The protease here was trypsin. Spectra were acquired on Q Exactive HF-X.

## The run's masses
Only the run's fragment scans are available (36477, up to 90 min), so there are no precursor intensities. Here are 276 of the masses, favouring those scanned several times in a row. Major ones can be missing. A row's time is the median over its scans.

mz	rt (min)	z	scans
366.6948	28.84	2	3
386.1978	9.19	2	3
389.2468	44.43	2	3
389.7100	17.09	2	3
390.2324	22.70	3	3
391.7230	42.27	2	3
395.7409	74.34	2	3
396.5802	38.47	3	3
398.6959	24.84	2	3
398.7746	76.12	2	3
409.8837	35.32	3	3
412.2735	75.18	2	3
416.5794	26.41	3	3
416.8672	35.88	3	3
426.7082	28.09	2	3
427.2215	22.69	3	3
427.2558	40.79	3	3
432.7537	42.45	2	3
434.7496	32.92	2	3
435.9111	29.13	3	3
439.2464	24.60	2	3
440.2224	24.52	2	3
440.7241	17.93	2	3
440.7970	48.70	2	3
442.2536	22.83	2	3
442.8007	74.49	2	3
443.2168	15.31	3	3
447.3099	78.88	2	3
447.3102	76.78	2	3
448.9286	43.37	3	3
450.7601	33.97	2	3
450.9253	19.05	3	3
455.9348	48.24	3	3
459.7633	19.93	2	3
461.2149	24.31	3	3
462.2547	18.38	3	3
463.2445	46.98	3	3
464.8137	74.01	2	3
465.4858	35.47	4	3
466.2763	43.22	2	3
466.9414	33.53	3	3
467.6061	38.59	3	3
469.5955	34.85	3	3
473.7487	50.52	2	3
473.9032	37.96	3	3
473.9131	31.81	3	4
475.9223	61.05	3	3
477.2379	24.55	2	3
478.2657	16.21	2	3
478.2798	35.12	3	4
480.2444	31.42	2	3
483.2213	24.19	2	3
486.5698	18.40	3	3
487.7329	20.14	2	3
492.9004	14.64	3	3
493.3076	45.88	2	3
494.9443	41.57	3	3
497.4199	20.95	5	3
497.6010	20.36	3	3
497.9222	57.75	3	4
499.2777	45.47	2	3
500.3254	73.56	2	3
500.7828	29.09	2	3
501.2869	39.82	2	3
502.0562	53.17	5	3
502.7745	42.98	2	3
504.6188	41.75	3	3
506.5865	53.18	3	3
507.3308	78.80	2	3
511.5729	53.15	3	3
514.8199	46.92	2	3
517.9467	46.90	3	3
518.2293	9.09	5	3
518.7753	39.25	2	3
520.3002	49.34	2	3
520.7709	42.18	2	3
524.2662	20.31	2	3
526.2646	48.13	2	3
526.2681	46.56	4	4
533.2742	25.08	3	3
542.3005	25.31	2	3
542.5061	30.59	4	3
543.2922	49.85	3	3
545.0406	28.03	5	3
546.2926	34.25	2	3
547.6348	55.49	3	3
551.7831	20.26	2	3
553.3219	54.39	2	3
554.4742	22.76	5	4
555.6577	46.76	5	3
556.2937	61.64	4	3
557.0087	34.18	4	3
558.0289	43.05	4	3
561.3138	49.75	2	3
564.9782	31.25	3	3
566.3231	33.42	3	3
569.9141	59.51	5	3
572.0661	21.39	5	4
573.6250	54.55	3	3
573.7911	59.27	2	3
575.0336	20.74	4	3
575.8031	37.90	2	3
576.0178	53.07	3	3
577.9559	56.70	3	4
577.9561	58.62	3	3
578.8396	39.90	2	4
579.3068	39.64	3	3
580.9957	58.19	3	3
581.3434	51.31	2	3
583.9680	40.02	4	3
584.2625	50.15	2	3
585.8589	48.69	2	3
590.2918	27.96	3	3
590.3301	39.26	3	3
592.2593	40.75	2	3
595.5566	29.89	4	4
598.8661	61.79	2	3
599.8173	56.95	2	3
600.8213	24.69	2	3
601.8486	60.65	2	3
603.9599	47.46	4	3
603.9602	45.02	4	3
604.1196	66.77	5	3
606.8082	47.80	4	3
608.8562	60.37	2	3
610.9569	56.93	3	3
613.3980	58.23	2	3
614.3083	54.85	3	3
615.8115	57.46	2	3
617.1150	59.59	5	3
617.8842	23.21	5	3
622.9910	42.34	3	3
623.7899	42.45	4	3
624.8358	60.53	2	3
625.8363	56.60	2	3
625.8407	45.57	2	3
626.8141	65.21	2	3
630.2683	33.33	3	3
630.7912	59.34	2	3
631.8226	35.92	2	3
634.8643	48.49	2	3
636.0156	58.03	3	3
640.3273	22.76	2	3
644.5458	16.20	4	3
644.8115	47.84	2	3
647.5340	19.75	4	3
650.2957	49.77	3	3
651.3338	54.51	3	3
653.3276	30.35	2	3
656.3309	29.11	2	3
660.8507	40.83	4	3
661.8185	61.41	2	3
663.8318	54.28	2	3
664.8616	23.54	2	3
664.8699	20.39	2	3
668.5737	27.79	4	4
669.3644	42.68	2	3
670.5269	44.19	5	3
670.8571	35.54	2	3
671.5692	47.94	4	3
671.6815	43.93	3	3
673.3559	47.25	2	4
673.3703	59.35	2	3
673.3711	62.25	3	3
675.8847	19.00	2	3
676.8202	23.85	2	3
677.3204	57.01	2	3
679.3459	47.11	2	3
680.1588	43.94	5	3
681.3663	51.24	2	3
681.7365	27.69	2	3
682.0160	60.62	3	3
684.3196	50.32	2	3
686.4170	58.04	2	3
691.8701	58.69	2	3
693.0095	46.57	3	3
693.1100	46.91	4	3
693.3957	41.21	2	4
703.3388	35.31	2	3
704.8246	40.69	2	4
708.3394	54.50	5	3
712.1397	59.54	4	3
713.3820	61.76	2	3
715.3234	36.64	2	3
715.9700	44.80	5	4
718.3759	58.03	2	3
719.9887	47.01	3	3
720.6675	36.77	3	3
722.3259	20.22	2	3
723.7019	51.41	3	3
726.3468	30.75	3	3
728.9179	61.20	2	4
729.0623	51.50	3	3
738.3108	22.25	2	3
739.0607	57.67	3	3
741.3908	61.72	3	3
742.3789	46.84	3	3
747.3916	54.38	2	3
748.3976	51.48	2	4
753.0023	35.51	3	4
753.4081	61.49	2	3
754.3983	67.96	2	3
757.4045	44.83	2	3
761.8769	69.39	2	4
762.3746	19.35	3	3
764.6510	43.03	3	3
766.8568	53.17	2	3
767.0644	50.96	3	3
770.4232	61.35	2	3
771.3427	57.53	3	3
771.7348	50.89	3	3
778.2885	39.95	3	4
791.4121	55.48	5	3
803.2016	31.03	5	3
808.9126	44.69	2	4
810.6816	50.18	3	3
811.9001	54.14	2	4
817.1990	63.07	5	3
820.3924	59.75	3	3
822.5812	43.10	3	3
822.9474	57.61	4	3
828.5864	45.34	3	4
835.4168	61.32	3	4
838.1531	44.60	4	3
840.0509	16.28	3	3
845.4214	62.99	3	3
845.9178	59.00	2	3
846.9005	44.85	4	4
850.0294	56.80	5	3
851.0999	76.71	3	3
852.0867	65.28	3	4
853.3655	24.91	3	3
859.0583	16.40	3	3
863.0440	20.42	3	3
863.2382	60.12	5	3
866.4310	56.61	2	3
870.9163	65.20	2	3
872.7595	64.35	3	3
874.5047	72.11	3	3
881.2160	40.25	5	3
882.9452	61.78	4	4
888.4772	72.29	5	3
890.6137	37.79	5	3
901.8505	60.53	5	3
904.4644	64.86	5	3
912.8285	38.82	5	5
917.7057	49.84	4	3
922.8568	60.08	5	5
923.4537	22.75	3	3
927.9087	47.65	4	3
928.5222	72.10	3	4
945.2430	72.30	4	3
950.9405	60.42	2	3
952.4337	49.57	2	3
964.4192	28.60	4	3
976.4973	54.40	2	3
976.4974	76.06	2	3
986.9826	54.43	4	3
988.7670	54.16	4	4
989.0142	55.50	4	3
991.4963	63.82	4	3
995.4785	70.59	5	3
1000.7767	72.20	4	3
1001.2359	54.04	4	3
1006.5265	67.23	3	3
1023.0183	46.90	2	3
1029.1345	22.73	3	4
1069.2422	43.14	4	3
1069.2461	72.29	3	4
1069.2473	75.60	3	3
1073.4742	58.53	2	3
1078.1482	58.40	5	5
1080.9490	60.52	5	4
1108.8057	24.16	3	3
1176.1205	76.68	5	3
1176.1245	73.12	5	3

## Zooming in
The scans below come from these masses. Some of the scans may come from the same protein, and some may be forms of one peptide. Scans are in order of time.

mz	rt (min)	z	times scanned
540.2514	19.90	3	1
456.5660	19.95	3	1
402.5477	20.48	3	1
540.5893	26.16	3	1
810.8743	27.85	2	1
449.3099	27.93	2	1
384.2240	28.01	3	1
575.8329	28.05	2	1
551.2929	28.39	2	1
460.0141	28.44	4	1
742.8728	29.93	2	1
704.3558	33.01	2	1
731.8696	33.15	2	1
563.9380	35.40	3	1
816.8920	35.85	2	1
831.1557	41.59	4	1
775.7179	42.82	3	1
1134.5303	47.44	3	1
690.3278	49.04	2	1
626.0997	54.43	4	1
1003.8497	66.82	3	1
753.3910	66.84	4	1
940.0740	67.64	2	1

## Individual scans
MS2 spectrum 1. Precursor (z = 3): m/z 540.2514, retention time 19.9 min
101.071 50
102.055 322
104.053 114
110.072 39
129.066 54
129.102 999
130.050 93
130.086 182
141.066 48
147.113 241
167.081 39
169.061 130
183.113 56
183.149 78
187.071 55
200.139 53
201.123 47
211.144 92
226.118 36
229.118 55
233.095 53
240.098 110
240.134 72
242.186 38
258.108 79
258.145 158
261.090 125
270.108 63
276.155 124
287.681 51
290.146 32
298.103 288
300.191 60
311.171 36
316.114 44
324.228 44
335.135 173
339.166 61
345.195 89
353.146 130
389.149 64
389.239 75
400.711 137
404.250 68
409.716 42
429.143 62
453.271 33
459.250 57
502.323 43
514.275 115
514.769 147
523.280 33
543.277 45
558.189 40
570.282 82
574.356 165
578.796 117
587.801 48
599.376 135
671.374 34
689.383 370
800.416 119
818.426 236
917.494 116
Ranked matches:
  EGEM(ox)EQVEN(-nh3)GLKEK (low, 40%)
  something unlisted (low, 60%)
Identified fragments:
147.113: y1 +K
276.155: y2 +E
404.250: y3 +K
574.356: y5 +GL
287.681: y5++
671.374: y6 +N(-nh3)
800.416: y7 +E
400.711: y7++
514.275: y9++ +QV
578.796: y10++ +E
187.071: b2 +EG
316.114: b3 +E
129.102: y1-H2O
130.086: y1-NH3
258.145: y2-H2O
570.282: y10-NH3++
169.061: b2-H2O
298.103: b3-H2O
102.055: a1
101.071: immonium Q
104.053: immonium M

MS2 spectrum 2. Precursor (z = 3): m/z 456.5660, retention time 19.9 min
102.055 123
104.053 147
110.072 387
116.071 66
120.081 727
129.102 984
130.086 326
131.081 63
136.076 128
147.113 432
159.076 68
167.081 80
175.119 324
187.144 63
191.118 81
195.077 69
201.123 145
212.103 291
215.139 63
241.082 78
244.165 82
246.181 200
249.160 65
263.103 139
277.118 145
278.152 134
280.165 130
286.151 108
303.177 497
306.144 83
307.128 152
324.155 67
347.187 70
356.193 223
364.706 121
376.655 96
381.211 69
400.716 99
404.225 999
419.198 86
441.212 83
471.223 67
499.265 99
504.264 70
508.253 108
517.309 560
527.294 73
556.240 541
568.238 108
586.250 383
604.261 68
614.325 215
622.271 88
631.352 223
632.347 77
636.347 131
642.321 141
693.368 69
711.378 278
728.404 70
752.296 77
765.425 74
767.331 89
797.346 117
Ranked matches:
  SK(hex)FDPNLTQR (fairly high, 90%)
Identified fragments:
175.119: y1 +R
303.177: y2 +Q
404.225: y3 +T
517.309: y4 +L
631.352: y5 +N
728.404: y6 +P
364.706: y6++
286.151: y2-NH3
614.325: y5-NH3
711.378: y6-NH3
356.193: y6-NH3++
622.271: b4-H2O
120.081: immonium F

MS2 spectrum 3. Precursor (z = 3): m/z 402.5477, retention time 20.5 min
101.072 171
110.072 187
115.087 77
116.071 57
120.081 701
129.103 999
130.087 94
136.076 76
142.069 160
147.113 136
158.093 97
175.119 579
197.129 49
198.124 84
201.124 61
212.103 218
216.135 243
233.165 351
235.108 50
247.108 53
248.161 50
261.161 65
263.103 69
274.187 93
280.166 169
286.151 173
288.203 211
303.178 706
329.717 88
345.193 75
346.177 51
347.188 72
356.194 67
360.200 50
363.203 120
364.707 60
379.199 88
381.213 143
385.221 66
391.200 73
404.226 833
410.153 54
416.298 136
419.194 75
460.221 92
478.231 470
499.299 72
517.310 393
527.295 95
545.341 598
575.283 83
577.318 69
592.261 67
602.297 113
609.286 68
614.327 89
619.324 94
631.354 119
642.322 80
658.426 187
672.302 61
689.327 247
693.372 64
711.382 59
Compared with scan 2, the neutral mass is about 162.05 Da lighter. Shared peaks include scan 2's y1, y2, y3, y4, y5 and y6++.
Ranked matches:
  SKFDPNLTQR (high, 98%)
Identified fragments:
175.119: y1 +R
303.178: y2 +Q
404.226: y3 +T
517.310: y4 +L
631.354: y5 +N
364.707: y6++ +P
216.135: b2 +SK
363.203: b3 +F
478.231: b4 +D
575.283: b5 +P
689.327: b6 +N
158.093: y1-NH3
286.151: y2-NH3
499.299: y4-H2O
614.327: y5-NH3
711.382: y6-NH3
356.194: y6-NH3++
198.124: b2-H2O
345.193: b3-H2O
346.177: b3-NH3
460.221: b4-H2O
672.302: b6-NH3
212.103: internal-PN
235.108: internal-FD-CO
263.103: internal-FD
391.200: internal-KFD
101.072: immonium Q
120.081: immonium F

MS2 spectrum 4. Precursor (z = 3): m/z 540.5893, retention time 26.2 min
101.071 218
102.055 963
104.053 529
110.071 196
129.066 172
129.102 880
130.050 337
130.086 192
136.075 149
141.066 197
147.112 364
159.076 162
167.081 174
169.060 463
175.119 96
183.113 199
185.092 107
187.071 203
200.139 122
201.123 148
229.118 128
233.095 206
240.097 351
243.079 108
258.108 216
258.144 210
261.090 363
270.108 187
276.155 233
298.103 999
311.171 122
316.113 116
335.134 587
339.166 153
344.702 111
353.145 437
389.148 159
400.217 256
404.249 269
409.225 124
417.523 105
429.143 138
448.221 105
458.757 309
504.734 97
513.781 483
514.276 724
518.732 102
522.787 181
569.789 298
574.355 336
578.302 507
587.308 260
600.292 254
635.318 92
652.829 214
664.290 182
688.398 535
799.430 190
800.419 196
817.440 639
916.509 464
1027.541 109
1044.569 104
Ranked matches:
  EGEMEQVENGLKEK (high, 99%)
Identified fragments:
147.112: y1 +K
276.155: y2 +E
404.249: y3 +K
574.355: y5 +GL
688.398: y6 +N
344.702: y6++
817.440: y7 +E
409.225: y7++
916.509: y8 +V
458.757: y8++
1044.569: y9 +Q
522.787: y9++
587.308: y10++ +E
652.829: y11++ +M
187.071: b2 +EG
316.113: b3 +E
129.102: y1-H2O
130.086: y1-NH3
258.144: y2-H2O
799.430: y7-H2O
800.419: y7-NH3
400.217: y7-H2O++
1027.541: y9-NH3
513.781: y9-H2O++
514.276: y9-NH3++
578.302: y10-H2O++
169.060: b2-H2O
298.103: b3-H2O
429.143: b4-H2O
664.290: b12-NH3++
102.055: a1
159.076: a2
201.123: internal-VE-CO
229.118: internal-VE
233.095: internal-EM-CO
240.097: internal-EQ-H2O
243.079: internal-EM-H2O
258.108: internal-EQ
261.090: internal-EM
389.148: internal-MEQ
101.071: immonium Q
104.053: immonium M

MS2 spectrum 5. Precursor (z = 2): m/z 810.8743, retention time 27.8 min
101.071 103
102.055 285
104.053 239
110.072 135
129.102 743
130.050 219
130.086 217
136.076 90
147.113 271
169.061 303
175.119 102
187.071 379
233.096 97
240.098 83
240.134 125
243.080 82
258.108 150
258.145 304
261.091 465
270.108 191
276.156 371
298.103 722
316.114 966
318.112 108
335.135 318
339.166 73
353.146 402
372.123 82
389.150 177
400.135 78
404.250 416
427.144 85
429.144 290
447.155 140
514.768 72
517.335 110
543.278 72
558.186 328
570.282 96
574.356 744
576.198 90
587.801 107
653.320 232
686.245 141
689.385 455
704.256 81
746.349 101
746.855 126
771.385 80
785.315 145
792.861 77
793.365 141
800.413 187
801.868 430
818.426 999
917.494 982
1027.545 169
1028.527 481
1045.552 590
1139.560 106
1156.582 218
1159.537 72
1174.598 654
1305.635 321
Against scan 4, this peptide measures about 0.99 Da heavier. Shared peaks include that scan's b2, b3, y1, y2, y3 and y5. Shifted by that mass, divided by the ion's charge: that scan's y6 to 689.385, y7 to 818.426, y8 to 917.494, y9 to 1045.552, y10++ to 587.801.
Ranked matches:
  EGEMEQVEN(deam)GLKEK (high, 99%)
Identified fragments:
147.113: y1 +K
276.156: y2 +E
404.250: y3 +K
517.335: y4 +L
574.356: y5 +G
689.385: y6 +N(deam)
818.426: y7 +E
917.494: y8 +V
1045.552: y9 +Q
1174.598: y10 +E
587.801: y10++
1305.635: y11 +M
653.320: y11++
746.349: y13++ +GE
187.071: b2 +EG
316.114: b3 +E
447.155: b4 +M
576.198: b5 +E
704.256: b6 +Q
129.102: y1-H2O
130.086: y1-NH3
258.145: y2-H2O
800.413: y7-H2O
1027.545: y9-H2O
1028.527: y9-NH3
514.768: y9-NH3++
1156.582: y10-H2O
169.061: b2-H2O
298.103: b3-H2O
429.144: b4-H2O
558.186: b5-H2O
686.245: b6-H2O
785.315: b7-H2O
102.055: a1
801.868: precursor-H2O++
233.096: internal-EM-CO
240.098: internal-EQ-H2O
243.080: internal-EM-H2O
258.108: internal-EQ
261.091: internal-EM
318.112: internal-GEM
389.150: internal-MEQ
101.071: immonium Q
104.053: immonium M
746.855: y13++ M+1

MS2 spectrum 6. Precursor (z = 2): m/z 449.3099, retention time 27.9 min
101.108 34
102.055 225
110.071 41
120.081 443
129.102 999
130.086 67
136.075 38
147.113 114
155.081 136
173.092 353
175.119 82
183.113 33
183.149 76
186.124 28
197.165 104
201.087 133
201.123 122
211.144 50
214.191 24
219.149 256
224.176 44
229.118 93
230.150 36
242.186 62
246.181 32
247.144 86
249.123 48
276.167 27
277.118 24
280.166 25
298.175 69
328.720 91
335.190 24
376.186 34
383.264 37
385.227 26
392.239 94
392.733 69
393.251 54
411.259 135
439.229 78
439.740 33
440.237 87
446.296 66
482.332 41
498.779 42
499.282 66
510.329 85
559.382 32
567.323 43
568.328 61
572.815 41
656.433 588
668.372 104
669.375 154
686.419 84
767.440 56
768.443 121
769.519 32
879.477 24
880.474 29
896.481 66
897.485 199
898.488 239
Ranked matches:
  KIPLSLVK (fairly high, 95%)
Identified fragments:
147.113: y1 +K
246.181: y2 +V
446.296: y4 +SL
559.382: y5 +L
656.433: y6 +P
328.720: y6++
769.519: y7 +I
242.186: b2 +KI
129.102: y1-H2O
130.086: y1-NH3
224.176: b2-H2O
101.108: a1
214.191: a2

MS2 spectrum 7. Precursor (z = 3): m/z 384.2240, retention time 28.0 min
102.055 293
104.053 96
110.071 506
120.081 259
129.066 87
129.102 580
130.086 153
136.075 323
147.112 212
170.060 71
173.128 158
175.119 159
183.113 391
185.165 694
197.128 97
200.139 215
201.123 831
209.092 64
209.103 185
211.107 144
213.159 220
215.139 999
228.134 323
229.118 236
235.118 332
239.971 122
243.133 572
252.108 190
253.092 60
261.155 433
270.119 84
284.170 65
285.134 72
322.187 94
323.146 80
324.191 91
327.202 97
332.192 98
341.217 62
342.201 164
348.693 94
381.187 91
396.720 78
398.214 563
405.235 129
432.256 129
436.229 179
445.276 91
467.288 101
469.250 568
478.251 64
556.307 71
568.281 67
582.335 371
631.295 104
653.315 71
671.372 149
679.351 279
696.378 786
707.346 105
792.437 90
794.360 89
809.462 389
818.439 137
Ranked matches:
  LEVLNLAHNK (high, 99%)
Identified fragments:
147.112: y1 +K
261.155: y2 +N
398.214: y3 +H
469.250: y4 +A
582.335: y5 +L
696.378: y6 +N
348.693: y6++
809.462: y7 +L
405.235: y7++
243.133: b2 +LE
342.201: b3 +V
129.102: y1-H2O
130.086: y1-NH3
381.187: y3-NH3
679.351: y6-NH3
792.437: y7-NH3
396.720: y7-NH3++
324.191: b3-H2O
215.139: a2
185.165: internal-VL-CO
200.139: internal-LN-CO
201.123: internal-EV-CO
209.103: internal-AH
211.107: internal-EV-H2O
213.159: internal-VL
228.134: internal-LN
229.118: internal-EV
252.108: internal-HN
322.187: internal-LAH
323.146: internal-AHN
327.202: internal-VLN
341.217: internal-LNL
436.229: internal-NLAH
102.055: immonium E
110.071: immonium H

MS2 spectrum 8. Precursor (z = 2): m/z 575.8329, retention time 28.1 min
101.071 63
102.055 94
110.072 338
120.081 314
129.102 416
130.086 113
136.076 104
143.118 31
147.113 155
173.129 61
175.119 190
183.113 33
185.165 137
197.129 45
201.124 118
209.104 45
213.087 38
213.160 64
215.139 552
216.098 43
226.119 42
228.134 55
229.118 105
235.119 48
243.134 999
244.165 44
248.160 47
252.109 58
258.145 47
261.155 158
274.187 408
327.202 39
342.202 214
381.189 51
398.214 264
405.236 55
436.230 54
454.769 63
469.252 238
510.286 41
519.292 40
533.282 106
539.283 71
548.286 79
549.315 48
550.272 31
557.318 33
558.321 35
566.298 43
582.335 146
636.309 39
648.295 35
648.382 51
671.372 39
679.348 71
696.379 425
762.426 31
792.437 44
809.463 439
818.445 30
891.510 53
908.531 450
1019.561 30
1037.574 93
The same neutral mass as scan 7, at another charge and at about the same time. Recurring here: scan 7's y1, y2, y3, y4, y5, y6, y7 and y7++.
Ranked matches:
  LEVLNLAHNK (high, 99%)
Identified fragments:
147.113: y1 +K
261.155: y2 +N
398.214: y3 +H
469.252: y4 +A
582.335: y5 +L
696.379: y6 +N
809.463: y7 +L
405.236: y7++
908.531: y8 +V
454.769: y8++
1037.574: y9 +E
519.292: y9++
243.134: b2 +LE
342.202: b3 +V
129.102: y1-H2O
130.086: y1-NH3
381.189: y3-NH3
679.348: y6-NH3
792.437: y7-NH3
891.510: y8-NH3
1019.561: y9-H2O
510.286: y9-H2O++
215.139: a2
185.165: internal-VL-CO
201.124: internal-EV-CO
209.104: internal-AH
213.160: internal-VL
228.134: internal-LN
229.118: internal-EV
252.109: internal-HN
327.202: internal-VLN
436.230: internal-NLAH
102.055: immonium E
110.072: immonium H

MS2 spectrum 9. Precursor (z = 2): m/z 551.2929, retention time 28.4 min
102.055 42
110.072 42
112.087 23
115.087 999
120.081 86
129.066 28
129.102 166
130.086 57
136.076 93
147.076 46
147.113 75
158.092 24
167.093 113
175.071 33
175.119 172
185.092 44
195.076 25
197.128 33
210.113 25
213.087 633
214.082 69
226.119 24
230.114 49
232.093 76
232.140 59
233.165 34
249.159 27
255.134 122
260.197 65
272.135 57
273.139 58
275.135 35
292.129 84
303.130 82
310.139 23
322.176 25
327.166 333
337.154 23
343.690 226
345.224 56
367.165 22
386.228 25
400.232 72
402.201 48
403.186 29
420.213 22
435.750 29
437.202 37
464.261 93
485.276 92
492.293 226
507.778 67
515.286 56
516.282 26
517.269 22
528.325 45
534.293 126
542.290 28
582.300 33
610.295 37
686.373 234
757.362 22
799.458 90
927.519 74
Ranked matches:
  SSGALH(cam)FLGR (fairly high, 90%)
Identified fragments:
175.119: y1 +R
232.140: y2 +G
345.224: y3 +L
492.293: y4 +F
686.373: y5 +H(cam)
343.690: y5++
799.458: y6 +L
400.232: y6++
435.750: y7++ +A
927.519: y8 +G
464.261: y8++
507.778: y9++ +S
175.071: b2 +SS
232.093: b3 +G
303.130: b4 +A
610.295: b6 +LH(cam)
757.362: b7 +F
158.092: y1-NH3
214.082: b3-H2O
147.076: a2
275.135: a4
582.300: a6
542.290: precursor-H2O++
110.072: immonium H
112.087: immonium R-NH3
120.081: immonium F

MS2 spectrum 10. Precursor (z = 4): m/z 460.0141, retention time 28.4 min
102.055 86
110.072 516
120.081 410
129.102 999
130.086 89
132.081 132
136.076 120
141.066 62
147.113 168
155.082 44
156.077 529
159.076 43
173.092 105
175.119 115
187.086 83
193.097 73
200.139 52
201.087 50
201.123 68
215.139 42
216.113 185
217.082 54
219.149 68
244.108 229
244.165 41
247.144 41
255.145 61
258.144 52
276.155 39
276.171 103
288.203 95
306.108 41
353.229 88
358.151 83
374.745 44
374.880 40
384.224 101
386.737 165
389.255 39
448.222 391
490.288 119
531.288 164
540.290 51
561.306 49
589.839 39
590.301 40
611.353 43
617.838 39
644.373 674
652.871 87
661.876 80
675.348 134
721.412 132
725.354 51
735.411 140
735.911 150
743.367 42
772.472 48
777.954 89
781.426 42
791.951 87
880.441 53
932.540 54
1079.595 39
Ranked matches:
  RPVHLHRPELSFLVH (high, 99%)
Identified fragments:
156.077: y1 +H
255.145: y2 +V
617.838: y10++
353.229: b3 +RPV
490.288: b4 +H
374.880: b9+++
661.876: b11++ +LS
735.411: b12++ +F
791.951: b13++ +L
1079.595: y9-H2O
652.871: b11-H2O++
102.055: immonium E
110.072: immonium H
120.081: immonium F
735.911: b12++ M+1

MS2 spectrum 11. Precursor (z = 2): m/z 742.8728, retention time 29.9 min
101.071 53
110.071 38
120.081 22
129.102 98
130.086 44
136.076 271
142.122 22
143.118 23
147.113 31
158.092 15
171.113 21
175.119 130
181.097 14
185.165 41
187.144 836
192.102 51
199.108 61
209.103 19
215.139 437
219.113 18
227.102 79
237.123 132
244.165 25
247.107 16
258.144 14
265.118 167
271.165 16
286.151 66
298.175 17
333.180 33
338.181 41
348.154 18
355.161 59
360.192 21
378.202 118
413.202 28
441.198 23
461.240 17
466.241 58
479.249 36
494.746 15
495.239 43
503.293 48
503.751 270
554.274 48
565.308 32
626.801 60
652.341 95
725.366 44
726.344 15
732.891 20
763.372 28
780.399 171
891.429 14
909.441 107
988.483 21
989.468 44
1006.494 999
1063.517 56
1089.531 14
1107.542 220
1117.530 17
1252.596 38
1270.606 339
Ranked matches:
  TIYTPEQSVQYR (high, 99%)
Identified fragments:
175.119: y1 +R
338.181: y2 +Y
466.241: y3 +Q
565.308: y4 +V
652.341: y5 +S
780.399: y6 +Q
909.441: y7 +E
1006.494: y8 +P
503.751: y8++
1107.542: y9 +T
554.274: y9++
1270.606: y10 +Y
215.139: b2 +TI
378.202: b3 +Y
479.249: b4 +T
158.092: y1-NH3
763.372: y6-NH3
891.429: y7-H2O
988.483: y8-H2O
989.468: y8-NH3
494.746: y8-H2O++
495.239: y8-NH3++
1089.531: y9-H2O
1252.596: y10-H2O
626.801: y10-H2O++
360.192: b3-H2O
461.240: b4-H2O
187.144: a2
171.113: internal-TP-CO
181.097: internal-TP-H2O
199.108: internal-TP
227.102: internal-PE
237.123: internal-YT-CO
247.107: internal-YT-H2O
265.118: internal-YT
355.161: internal-PEQ
101.071: immonium Q
136.076: immonium Y

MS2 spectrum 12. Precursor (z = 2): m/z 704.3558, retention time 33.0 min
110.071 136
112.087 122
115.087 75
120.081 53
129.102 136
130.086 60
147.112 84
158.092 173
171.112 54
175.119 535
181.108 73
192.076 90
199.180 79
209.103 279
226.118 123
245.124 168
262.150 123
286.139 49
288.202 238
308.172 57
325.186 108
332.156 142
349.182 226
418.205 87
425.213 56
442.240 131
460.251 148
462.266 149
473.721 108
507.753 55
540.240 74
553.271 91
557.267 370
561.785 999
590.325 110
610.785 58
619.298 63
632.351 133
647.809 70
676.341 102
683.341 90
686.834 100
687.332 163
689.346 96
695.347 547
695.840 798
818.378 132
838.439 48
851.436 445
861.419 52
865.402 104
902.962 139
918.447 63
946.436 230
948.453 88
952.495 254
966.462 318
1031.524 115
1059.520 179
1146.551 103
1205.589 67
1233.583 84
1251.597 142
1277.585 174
Ranked matches:
  LGDRDFNQLSSR (high, 99%)
Identified fragments:
175.119: y1 +R
262.150: y2 +S
349.182: y3 +S
462.266: y4 +L
590.325: y5 +Q
851.436: y7 +FN
966.462: y8 +D
561.785: y9++ +R
619.298: y10++ +D
647.809: y11++ +G
171.112: b2 +LG
286.139: b3 +D
442.240: b4 +R
557.267: b5 +D
818.378: b7 +FN
946.436: b8 +Q
473.721: b8++
1059.520: b9 +L
1146.551: b10 +S
1233.583: b11 +S
158.092: y1-NH3
245.124: y2-NH3
332.156: y3-NH3
948.453: y8-H2O
553.271: y9-NH3++
610.785: y10-NH3++
1277.585: y11-NH3
425.213: b4-NH3
540.240: b5-NH3
918.447: a8
1031.524: a9
1205.589: a11
695.347: precursor-H2O++
695.840: precursor-NH3++
112.087: immonium R-NH3
120.081: immonium F

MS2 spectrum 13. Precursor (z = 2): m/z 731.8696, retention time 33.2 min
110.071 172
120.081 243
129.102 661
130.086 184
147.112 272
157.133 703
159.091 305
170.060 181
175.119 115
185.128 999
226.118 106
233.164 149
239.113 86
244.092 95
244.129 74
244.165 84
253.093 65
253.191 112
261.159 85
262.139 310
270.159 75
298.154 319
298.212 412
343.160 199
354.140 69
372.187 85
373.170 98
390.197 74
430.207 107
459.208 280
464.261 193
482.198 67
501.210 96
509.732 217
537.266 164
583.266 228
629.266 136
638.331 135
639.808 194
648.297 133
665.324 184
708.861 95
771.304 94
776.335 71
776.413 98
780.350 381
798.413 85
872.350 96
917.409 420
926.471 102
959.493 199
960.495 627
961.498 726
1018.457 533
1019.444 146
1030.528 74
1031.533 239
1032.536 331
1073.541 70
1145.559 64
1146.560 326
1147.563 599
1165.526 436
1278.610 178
Ranked matches:
  ALLFTHDQFQDK (high, 99%)
Identified fragments:
147.112: y1 +K
262.139: y2 +D
390.197: y3 +Q
537.266: y4 +F
665.324: y5 +Q
780.350: y6 +D
917.409: y7 +H
459.208: y7++
1018.457: y8 +T
509.732: y8++
1165.526: y9 +F
583.266: y9++
1278.610: y10 +L
639.808: y10++
185.128: b2 +AL
298.212: b3 +L
798.413: b7
926.471: b8 +Q
1073.541: b9 +F
129.102: y1-H2O
130.086: y1-NH3
244.129: y2-H2O
372.187: y3-H2O
373.170: y3-NH3
648.297: y5-NH3
157.133: a2
233.164: internal-LF-CO
239.113: internal-TH
244.092: internal-DQ
253.093: internal-HD
261.159: internal-LF
354.140: internal-THD
482.198: internal-THDQ
501.210: internal-FTHD
110.071: immonium H
120.081: immonium F
Probable second peptide in the scan: WKDAPSPVDAAFR (2+), giving y1 175.119, b3 430.207, y4 464.261, y9 959.493, y10 1030.528, y11 1145.559

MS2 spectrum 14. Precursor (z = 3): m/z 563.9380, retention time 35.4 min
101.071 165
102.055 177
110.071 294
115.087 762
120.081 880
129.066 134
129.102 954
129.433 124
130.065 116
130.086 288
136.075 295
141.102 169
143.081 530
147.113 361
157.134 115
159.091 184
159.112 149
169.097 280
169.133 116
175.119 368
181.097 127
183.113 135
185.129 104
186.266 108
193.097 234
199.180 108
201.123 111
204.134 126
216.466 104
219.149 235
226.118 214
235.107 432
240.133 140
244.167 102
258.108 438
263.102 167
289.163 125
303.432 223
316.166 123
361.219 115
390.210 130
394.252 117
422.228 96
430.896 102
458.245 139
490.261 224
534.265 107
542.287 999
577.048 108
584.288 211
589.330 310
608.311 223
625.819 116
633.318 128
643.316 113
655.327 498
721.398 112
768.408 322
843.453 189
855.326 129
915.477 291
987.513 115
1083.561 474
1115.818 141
Ranked matches:
  AADFSDPAFLAH(cam)TNR (fairly high, 90%)
Identified fragments:
175.119: y1 +R
289.163: y2 +N
390.210: y3 +T
584.288: y4 +H(cam)
655.327: y5 +A
768.408: y6 +L
915.477: y7 +F
458.245: y7++
1083.561: y9 +PA
542.287: y9++
643.316: y11++ +SD
143.081: b2 +AA
258.108: b3 +D
115.087: a2
141.102: internal-PA-CO
157.134: internal-LA-CO
169.097: internal-PA
185.129: internal-LA
235.107: internal-FS
263.102: internal-DF
316.166: internal-PAF
110.071: immonium H
120.081: immonium F

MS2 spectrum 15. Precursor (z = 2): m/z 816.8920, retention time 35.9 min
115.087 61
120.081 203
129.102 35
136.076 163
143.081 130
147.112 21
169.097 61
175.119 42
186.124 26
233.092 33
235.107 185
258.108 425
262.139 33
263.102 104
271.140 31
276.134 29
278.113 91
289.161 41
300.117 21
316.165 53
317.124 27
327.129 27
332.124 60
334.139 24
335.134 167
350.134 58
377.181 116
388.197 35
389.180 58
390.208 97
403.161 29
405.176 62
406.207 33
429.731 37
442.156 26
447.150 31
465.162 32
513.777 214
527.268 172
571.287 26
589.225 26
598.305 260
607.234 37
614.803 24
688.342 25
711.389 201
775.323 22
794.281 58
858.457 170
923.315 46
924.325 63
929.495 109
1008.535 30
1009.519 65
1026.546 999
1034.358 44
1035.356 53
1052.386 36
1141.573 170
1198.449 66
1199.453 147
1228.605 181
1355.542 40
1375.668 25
Against scan 14, this peptide measures about 57.02 Da lighter. Recurring here: that scan's b2, b3, y1, y2 and y3. Moved by the same mass, divided by the ion's charge: that scan's y4 to 527.268, y5 to 598.305, y6 to 711.389, y7 to 858.457, y7++ to 429.731.
Ranked matches:
  AADFSDPAFLAHTNR (high, 99%)
Identified fragments:
175.119: y1 +R
289.161: y2 +N
390.208: y3 +T
527.268: y4 +H
598.305: y5 +A
711.389: y6 +L
858.457: y7 +F
429.731: y7++
929.495: y8 +A
1026.546: y9 +P
513.777: y9++
1141.573: y10 +D
571.287: y10++
1228.605: y11 +S
614.803: y11++
1375.668: y12 +F
688.342: y12++
143.081: b2 +AA
258.108: b3 +D
405.176: b4 +F
607.234: b6 +SD
775.323: b8 +PA
1008.535: y9-H2O
1009.519: y9-NH3
589.225: b6-H2O
115.087: a2
377.181: a4
169.097: internal-PA
235.107: internal-FS
263.102: internal-DF
300.117: internal-SDP
316.165: internal-PAF
332.124: internal-DFS-H2O
334.139: internal-ADF
350.134: internal-DFS
465.162: internal-DFSD
120.081: immonium F

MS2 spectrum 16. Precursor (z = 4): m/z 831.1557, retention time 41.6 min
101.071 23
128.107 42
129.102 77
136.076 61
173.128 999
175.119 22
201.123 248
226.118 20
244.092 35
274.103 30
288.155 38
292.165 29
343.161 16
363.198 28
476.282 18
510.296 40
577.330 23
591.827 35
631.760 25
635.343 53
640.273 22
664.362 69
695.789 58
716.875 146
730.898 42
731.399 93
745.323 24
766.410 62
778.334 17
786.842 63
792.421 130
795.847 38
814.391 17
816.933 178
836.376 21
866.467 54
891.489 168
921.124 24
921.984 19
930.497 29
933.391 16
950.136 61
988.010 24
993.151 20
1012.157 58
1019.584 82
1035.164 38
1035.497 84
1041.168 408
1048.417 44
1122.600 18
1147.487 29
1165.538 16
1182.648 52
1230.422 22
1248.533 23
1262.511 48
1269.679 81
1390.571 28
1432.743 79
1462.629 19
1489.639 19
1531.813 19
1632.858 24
Ranked matches:
  SISGESGERTEDVDQVTVYSYKVQSTITSR (high, 99%)
Identified fragments:
175.119: y1 +R
363.198: y3 +TS
476.282: y4 +I
577.330: y5 +T
664.362: y6 +S
792.421: y7 +Q
891.489: y8 +V
1019.584: y9 +K
510.296: y9++
1182.648: y10 +Y
591.827: y10++
1269.679: y11 +S
635.343: y11++
1432.743: y12 +Y
716.875: y12++
1531.813: y13 +V
766.410: y13++
1632.858: y14 +T
816.933: y14++
866.467: y15++ +V
930.497: y16++ +Q
988.010: y17++ +D
921.124: y24+++
950.136: y25+++ +S
993.151: y26+++ +E
1012.157: y27+++ +G
1041.168: y28+++ +S
201.123: b2 +SI
288.155: b3 +S
1248.533: b12
1462.629: b14 +VD
795.847: b15++ +Q
921.984: y16-NH3++
786.842: b15-H2O++
836.376: b16-H2O++
173.128: a2
244.092: internal-DQ
274.103: internal-SGE
292.165: internal-YK
343.161: internal-VDQ
101.071: immonium Q
136.076: immonium Y

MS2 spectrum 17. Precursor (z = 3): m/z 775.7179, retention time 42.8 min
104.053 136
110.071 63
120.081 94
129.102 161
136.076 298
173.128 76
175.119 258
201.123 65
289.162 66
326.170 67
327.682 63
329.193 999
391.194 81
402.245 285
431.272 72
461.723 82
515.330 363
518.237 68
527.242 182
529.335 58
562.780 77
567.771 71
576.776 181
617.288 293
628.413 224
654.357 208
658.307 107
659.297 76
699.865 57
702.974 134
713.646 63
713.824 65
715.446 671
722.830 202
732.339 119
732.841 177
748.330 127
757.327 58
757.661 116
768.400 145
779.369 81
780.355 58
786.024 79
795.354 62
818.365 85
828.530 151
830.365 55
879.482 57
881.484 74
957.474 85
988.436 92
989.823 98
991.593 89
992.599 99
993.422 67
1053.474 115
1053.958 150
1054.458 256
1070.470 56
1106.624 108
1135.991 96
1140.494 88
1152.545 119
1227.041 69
Ranked matches: not identified

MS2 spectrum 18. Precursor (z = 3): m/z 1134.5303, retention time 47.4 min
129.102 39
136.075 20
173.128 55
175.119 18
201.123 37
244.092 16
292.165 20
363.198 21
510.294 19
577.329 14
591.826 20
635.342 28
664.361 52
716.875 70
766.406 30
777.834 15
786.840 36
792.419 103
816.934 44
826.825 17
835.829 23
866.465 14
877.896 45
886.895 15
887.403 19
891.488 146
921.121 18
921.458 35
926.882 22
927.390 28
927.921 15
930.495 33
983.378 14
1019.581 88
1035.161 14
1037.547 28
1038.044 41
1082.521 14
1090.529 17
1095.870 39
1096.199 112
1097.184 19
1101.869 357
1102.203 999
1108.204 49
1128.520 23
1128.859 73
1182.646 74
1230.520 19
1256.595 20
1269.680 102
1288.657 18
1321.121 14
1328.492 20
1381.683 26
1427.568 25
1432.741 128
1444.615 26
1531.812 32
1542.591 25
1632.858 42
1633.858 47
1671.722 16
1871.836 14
Relative to scan 16, the neutral mass is about 79.98 Da heavier. The peaks in common include that scan's y12, y12++, y13, y13++, y14, y14++, y15++ and y16++. Moved by the same mass, divided by the ion's charge: scan 16's b12 to 1328.492, b14 to 1542.591, b15++ to 835.829.
Ranked matches:
  SIS(ph)GESGERTEDVDQVTVYSYKVQSTITSR (low, 50%)
  SISGES(ph)GERTEDVDQVTVYSYKVQSTITSR (low, 40%)
Too few site-determining ions to place the modification firmly.
Identified fragments for the first candidate:
175.119: y1 +R
363.198: y3 +TS
577.329: y5 +TI
664.361: y6 +S
792.419: y7 +Q
891.488: y8 +V
1019.581: y9 +K
510.294: y9++
1182.646: y10 +Y
591.826: y10++
1269.680: y11 +S
635.342: y11++
1432.741: y12 +Y
716.875: y12++
1531.812: y13 +V
766.406: y13++
1632.858: y14 +T
816.934: y14++
866.465: y15++ +V
930.495: y16++ +Q
1037.547: y18++ +VD
201.123: b2 +SI
983.378: b9
1328.492: b12 +TED
1427.568: b13 +V
1542.591: b14 +D
835.829: b15++ +Q
1230.520: b12-H3PO4
1444.615: b14-H3PO4
786.840: b15-H3PO4++
826.825: b15-H2O++
886.895: b17-H3PO4++
926.882: b17-H2O++
1256.595: b23-H3PO4++
173.128: a2
1101.869: precursor-H3PO4+++
1128.520: precursor-H2O+++
1128.859: precursor-NH3+++
244.092: internal-DQ
292.165: internal-YK
136.075: immonium Y
887.403: b17-H3PO4++ M+1
927.390: b17-H2O++ M+1
1038.044: y18++ M+1
1102.203: precursor-H3PO4+++ M+1
1633.858: y14 M+1

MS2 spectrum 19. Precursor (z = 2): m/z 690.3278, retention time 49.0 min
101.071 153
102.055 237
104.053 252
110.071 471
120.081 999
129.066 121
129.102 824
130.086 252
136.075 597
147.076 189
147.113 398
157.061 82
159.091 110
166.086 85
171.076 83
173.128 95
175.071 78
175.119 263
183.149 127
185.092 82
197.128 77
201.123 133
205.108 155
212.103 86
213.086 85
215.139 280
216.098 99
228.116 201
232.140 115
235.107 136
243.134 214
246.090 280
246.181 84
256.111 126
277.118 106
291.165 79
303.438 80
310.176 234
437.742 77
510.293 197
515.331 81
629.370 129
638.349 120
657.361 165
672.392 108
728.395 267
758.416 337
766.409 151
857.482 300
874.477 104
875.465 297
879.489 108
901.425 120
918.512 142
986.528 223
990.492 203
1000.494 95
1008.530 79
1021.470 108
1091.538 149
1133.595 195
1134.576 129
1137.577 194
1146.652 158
Ranked matches:
  SSNTDFAFSLYK (high, 99%)
Identified fragments:
147.113: y1 +K
310.176: y2 +Y
510.293: y4 +SL
657.361: y5 +F
728.395: y6 +A
875.465: y7 +F
990.492: y8 +D
1091.538: y9 +T
175.071: b2 +SS
129.102: y1-H2O
130.086: y1-NH3
157.061: b2-H2O
147.076: a2
120.081: immonium F
136.075: immonium Y

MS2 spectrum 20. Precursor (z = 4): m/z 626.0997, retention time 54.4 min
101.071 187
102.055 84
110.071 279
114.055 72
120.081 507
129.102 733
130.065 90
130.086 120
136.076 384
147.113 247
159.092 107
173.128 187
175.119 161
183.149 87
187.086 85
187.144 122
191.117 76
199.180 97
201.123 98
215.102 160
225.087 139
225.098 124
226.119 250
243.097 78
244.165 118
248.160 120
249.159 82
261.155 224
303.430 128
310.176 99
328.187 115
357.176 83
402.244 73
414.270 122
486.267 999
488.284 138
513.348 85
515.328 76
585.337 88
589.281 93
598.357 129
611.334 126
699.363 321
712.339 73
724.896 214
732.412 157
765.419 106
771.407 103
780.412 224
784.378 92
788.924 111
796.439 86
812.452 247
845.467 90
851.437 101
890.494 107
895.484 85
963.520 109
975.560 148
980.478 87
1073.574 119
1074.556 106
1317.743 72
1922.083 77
Ranked matches:
  (ac)-ATLKDQLIQNLLKEEHVPQNK (high, 99%)
Identified fragments:
147.113: y1 +K
261.155: y2 +N
486.267: y4 +PQ
585.337: y5 +V
851.437: y7 +EH
980.478: y8 +E
611.334: y10++ +LK
724.896: y12++ +NL
788.924: y13++ +Q
845.467: y14++ +I
114.055: b1 +(ac)-A
215.102: b2 +T
328.187: b3 +L
699.363: b6 +KDQ
812.452: b7 +L
890.494: b15++
129.102: y1-H2O
130.086: y1-NH3
780.412: y13-NH3++
310.176: b3-H2O
357.176: internal-DQL
101.071: immonium Q
102.055: immonium E
110.071: immonium H

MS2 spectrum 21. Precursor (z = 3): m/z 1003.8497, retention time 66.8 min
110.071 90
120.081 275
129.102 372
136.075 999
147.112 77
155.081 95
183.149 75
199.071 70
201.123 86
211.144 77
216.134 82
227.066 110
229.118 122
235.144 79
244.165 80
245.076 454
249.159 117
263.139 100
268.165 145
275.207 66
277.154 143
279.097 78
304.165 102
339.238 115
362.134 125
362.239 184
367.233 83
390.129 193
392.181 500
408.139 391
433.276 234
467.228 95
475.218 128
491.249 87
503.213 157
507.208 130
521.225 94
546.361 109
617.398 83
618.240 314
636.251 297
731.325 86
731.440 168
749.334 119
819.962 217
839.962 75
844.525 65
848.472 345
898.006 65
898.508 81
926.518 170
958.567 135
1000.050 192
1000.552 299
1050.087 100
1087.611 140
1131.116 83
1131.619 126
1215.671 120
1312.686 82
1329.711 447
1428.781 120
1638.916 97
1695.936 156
Ranked matches:
  EDYLDIYVFGVGPLVNQENINALASKK (fairly high, 90%)
Identified fragments:
147.112: y1 +K
275.207: y2 +K
362.239: y3 +S
433.276: y4 +A
546.361: y5 +L
617.398: y6 +A
731.440: y7 +N
844.525: y8 +I
958.567: y9 +N
1087.611: y10 +E
1215.671: y11 +Q
1329.711: y12 +N
1428.781: y13 +V
1638.916: y15 +PL
819.962: y15++
1695.936: y16 +G
848.472: y16++
898.006: y17++ +V
926.518: y18++ +G
1000.050: y19++ +F
1131.116: y21++ +YV
245.076: b2 +ED
408.139: b3 +Y
521.225: b4 +L
636.251: b5 +D
749.334: b6 +I
129.102: y1-H2O
1312.686: y12-NH3
839.962: y16-NH3++
227.066: b2-H2O
390.129: b3-H2O
503.213: b4-H2O
618.240: b5-H2O
731.325: b6-H2O
155.081: internal-GP
183.149: internal-PL-CO
201.123: internal-LD-CO
211.144: internal-PL
216.134: internal-SK
229.118: internal-LD
235.144: internal-YV-CO
249.159: internal-YL-CO
263.139: internal-YV
268.165: internal-GPL
277.154: internal-YL
279.097: internal-DY
304.165: internal-VFG
367.233: internal-VGPL
392.181: internal-DYL
467.228: internal-YVFG
491.249: internal-DIYV
507.208: internal-DYLD
120.081: immonium F
136.075: immonium Y
898.508: y17++ M+1
1000.552: y19++ M+1
1131.619: y21++ M+1

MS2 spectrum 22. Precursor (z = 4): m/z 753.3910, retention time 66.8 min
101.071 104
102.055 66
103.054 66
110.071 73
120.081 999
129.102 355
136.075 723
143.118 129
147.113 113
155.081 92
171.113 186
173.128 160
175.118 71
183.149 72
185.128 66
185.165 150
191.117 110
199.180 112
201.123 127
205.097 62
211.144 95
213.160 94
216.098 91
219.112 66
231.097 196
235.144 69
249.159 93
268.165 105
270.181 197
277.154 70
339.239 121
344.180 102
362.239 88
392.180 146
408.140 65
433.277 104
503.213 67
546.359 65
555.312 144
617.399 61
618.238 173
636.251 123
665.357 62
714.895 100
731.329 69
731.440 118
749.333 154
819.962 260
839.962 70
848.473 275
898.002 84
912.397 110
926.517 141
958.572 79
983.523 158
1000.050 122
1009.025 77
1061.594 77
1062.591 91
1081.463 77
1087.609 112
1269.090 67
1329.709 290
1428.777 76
Ranked matches:
  EDYLDIYVFGVGPLVNQENINALASKK picked at isotope +1 (high, 99%)
Identified fragments:
147.113: y1 +K
362.239: y3 +SK
433.277: y4 +A
546.359: y5 +L
617.399: y6 +A
731.440: y7 +N
958.572: y9 +NI
1087.609: y10 +E
1329.709: y12 +NQ
665.357: y12++
1428.777: y13 +V
714.895: y13++
819.962: y15++ +PL
848.473: y16++ +G
898.002: y17++ +V
926.517: y18++ +G
1000.050: y19++ +F
408.140: b3 +EDY
636.251: b5 +LD
749.333: b6 +I
912.397: b7 +Y
129.102: y1-H2O
839.962: y16-NH3++
503.213: b4-H2O
618.238: b5-H2O
731.329: b6-H2O
102.055: a1
155.081: internal-GP
183.149: internal-PL-CO
185.128: internal-AL
185.165: internal-LV-CO
205.097: internal-FG
211.144: internal-PL
213.160: internal-LV
249.159: internal-YL-CO
268.165: internal-GPL
277.154: internal-YL
392.180: internal-DYL
101.071: immonium Q
120.081: immonium F
136.075: immonium Y

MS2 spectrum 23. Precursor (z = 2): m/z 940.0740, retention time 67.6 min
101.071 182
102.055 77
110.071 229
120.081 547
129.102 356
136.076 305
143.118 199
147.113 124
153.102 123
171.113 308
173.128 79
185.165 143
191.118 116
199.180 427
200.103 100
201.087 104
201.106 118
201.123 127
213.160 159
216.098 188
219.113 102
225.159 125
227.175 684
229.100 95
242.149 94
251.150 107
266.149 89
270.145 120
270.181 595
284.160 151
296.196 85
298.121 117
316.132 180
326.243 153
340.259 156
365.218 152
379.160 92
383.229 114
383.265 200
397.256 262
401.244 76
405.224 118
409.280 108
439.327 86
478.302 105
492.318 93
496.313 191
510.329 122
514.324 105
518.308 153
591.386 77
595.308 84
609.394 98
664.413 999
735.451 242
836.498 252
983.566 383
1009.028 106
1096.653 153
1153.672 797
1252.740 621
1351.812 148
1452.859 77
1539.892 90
Ranked matches:
  LLLSTVVGLFTAPGLHLK (high, 99%)
Identified fragments:
147.113: y1 +K
397.256: y3 +HL
664.413: y6 +PGL
735.451: y7 +A
836.498: y8 +T
983.566: y9 +F
1096.653: y10 +L
1153.672: y11 +G
1252.740: y12 +V
1351.812: y13 +V
1452.859: y14 +T
1539.892: y15 +S
227.175: b2 +LL
340.259: b3 +L
129.102: y1-H2O
409.280: b4-H2O
510.329: b5-H2O
609.394: b6-H2O
199.180: a2
143.118: internal-GL-CO
171.113: internal-GL
173.128: internal-LS-CO
201.123: internal-LS
251.150: internal-LH
270.145: internal-TAP
270.181: internal-VGL
405.224: internal-PGLH
518.308: internal-PGLHL
110.071: immonium H
120.081: immonium F

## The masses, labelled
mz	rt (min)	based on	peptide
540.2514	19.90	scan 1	EGEM(ox)EQVEN(-nh3)GLKEK (only a guess)
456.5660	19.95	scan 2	SK(hex)FDPNLTQR
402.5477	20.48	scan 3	SKFDPNLTQR
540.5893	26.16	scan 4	EGEMEQVENGLKEK
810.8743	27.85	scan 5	EGEMEQVEN(deam)GLKEK
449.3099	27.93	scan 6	KIPLSLVK
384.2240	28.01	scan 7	LEVLNLAHNK
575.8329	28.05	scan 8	LEVLNLAHNK
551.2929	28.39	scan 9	SSGALH(cam)FLGR
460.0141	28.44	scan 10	RPVHLHRPELSFLVH
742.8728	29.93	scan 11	TIYTPEQSVQYR
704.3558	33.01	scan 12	LGDRDFNQLSSR
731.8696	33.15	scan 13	ALLFTHDQFQDK
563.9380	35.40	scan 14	AADFSDPAFLAH(cam)TNR
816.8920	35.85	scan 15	AADFSDPAFLAHTNR
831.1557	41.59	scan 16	SISGESGERTEDVDQVTVYSYKVQSTITSR
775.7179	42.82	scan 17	unlabelled
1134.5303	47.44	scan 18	SIS(ph)GESGERTEDVDQVTVYSYKVQSTITSR (site uncertain)
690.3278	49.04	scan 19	SSNTDFAFSLYK
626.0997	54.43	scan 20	(ac)-ATLKDQLIQNLLKEEHVPQNK
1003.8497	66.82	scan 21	EDYLDIYVFGVGPLVNQENINALASKK
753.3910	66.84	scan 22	EDYLDIYVFGVGPLVNQENINALASKK picked at isotope +1
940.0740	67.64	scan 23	LLLSTVVGLFTAPGLHLK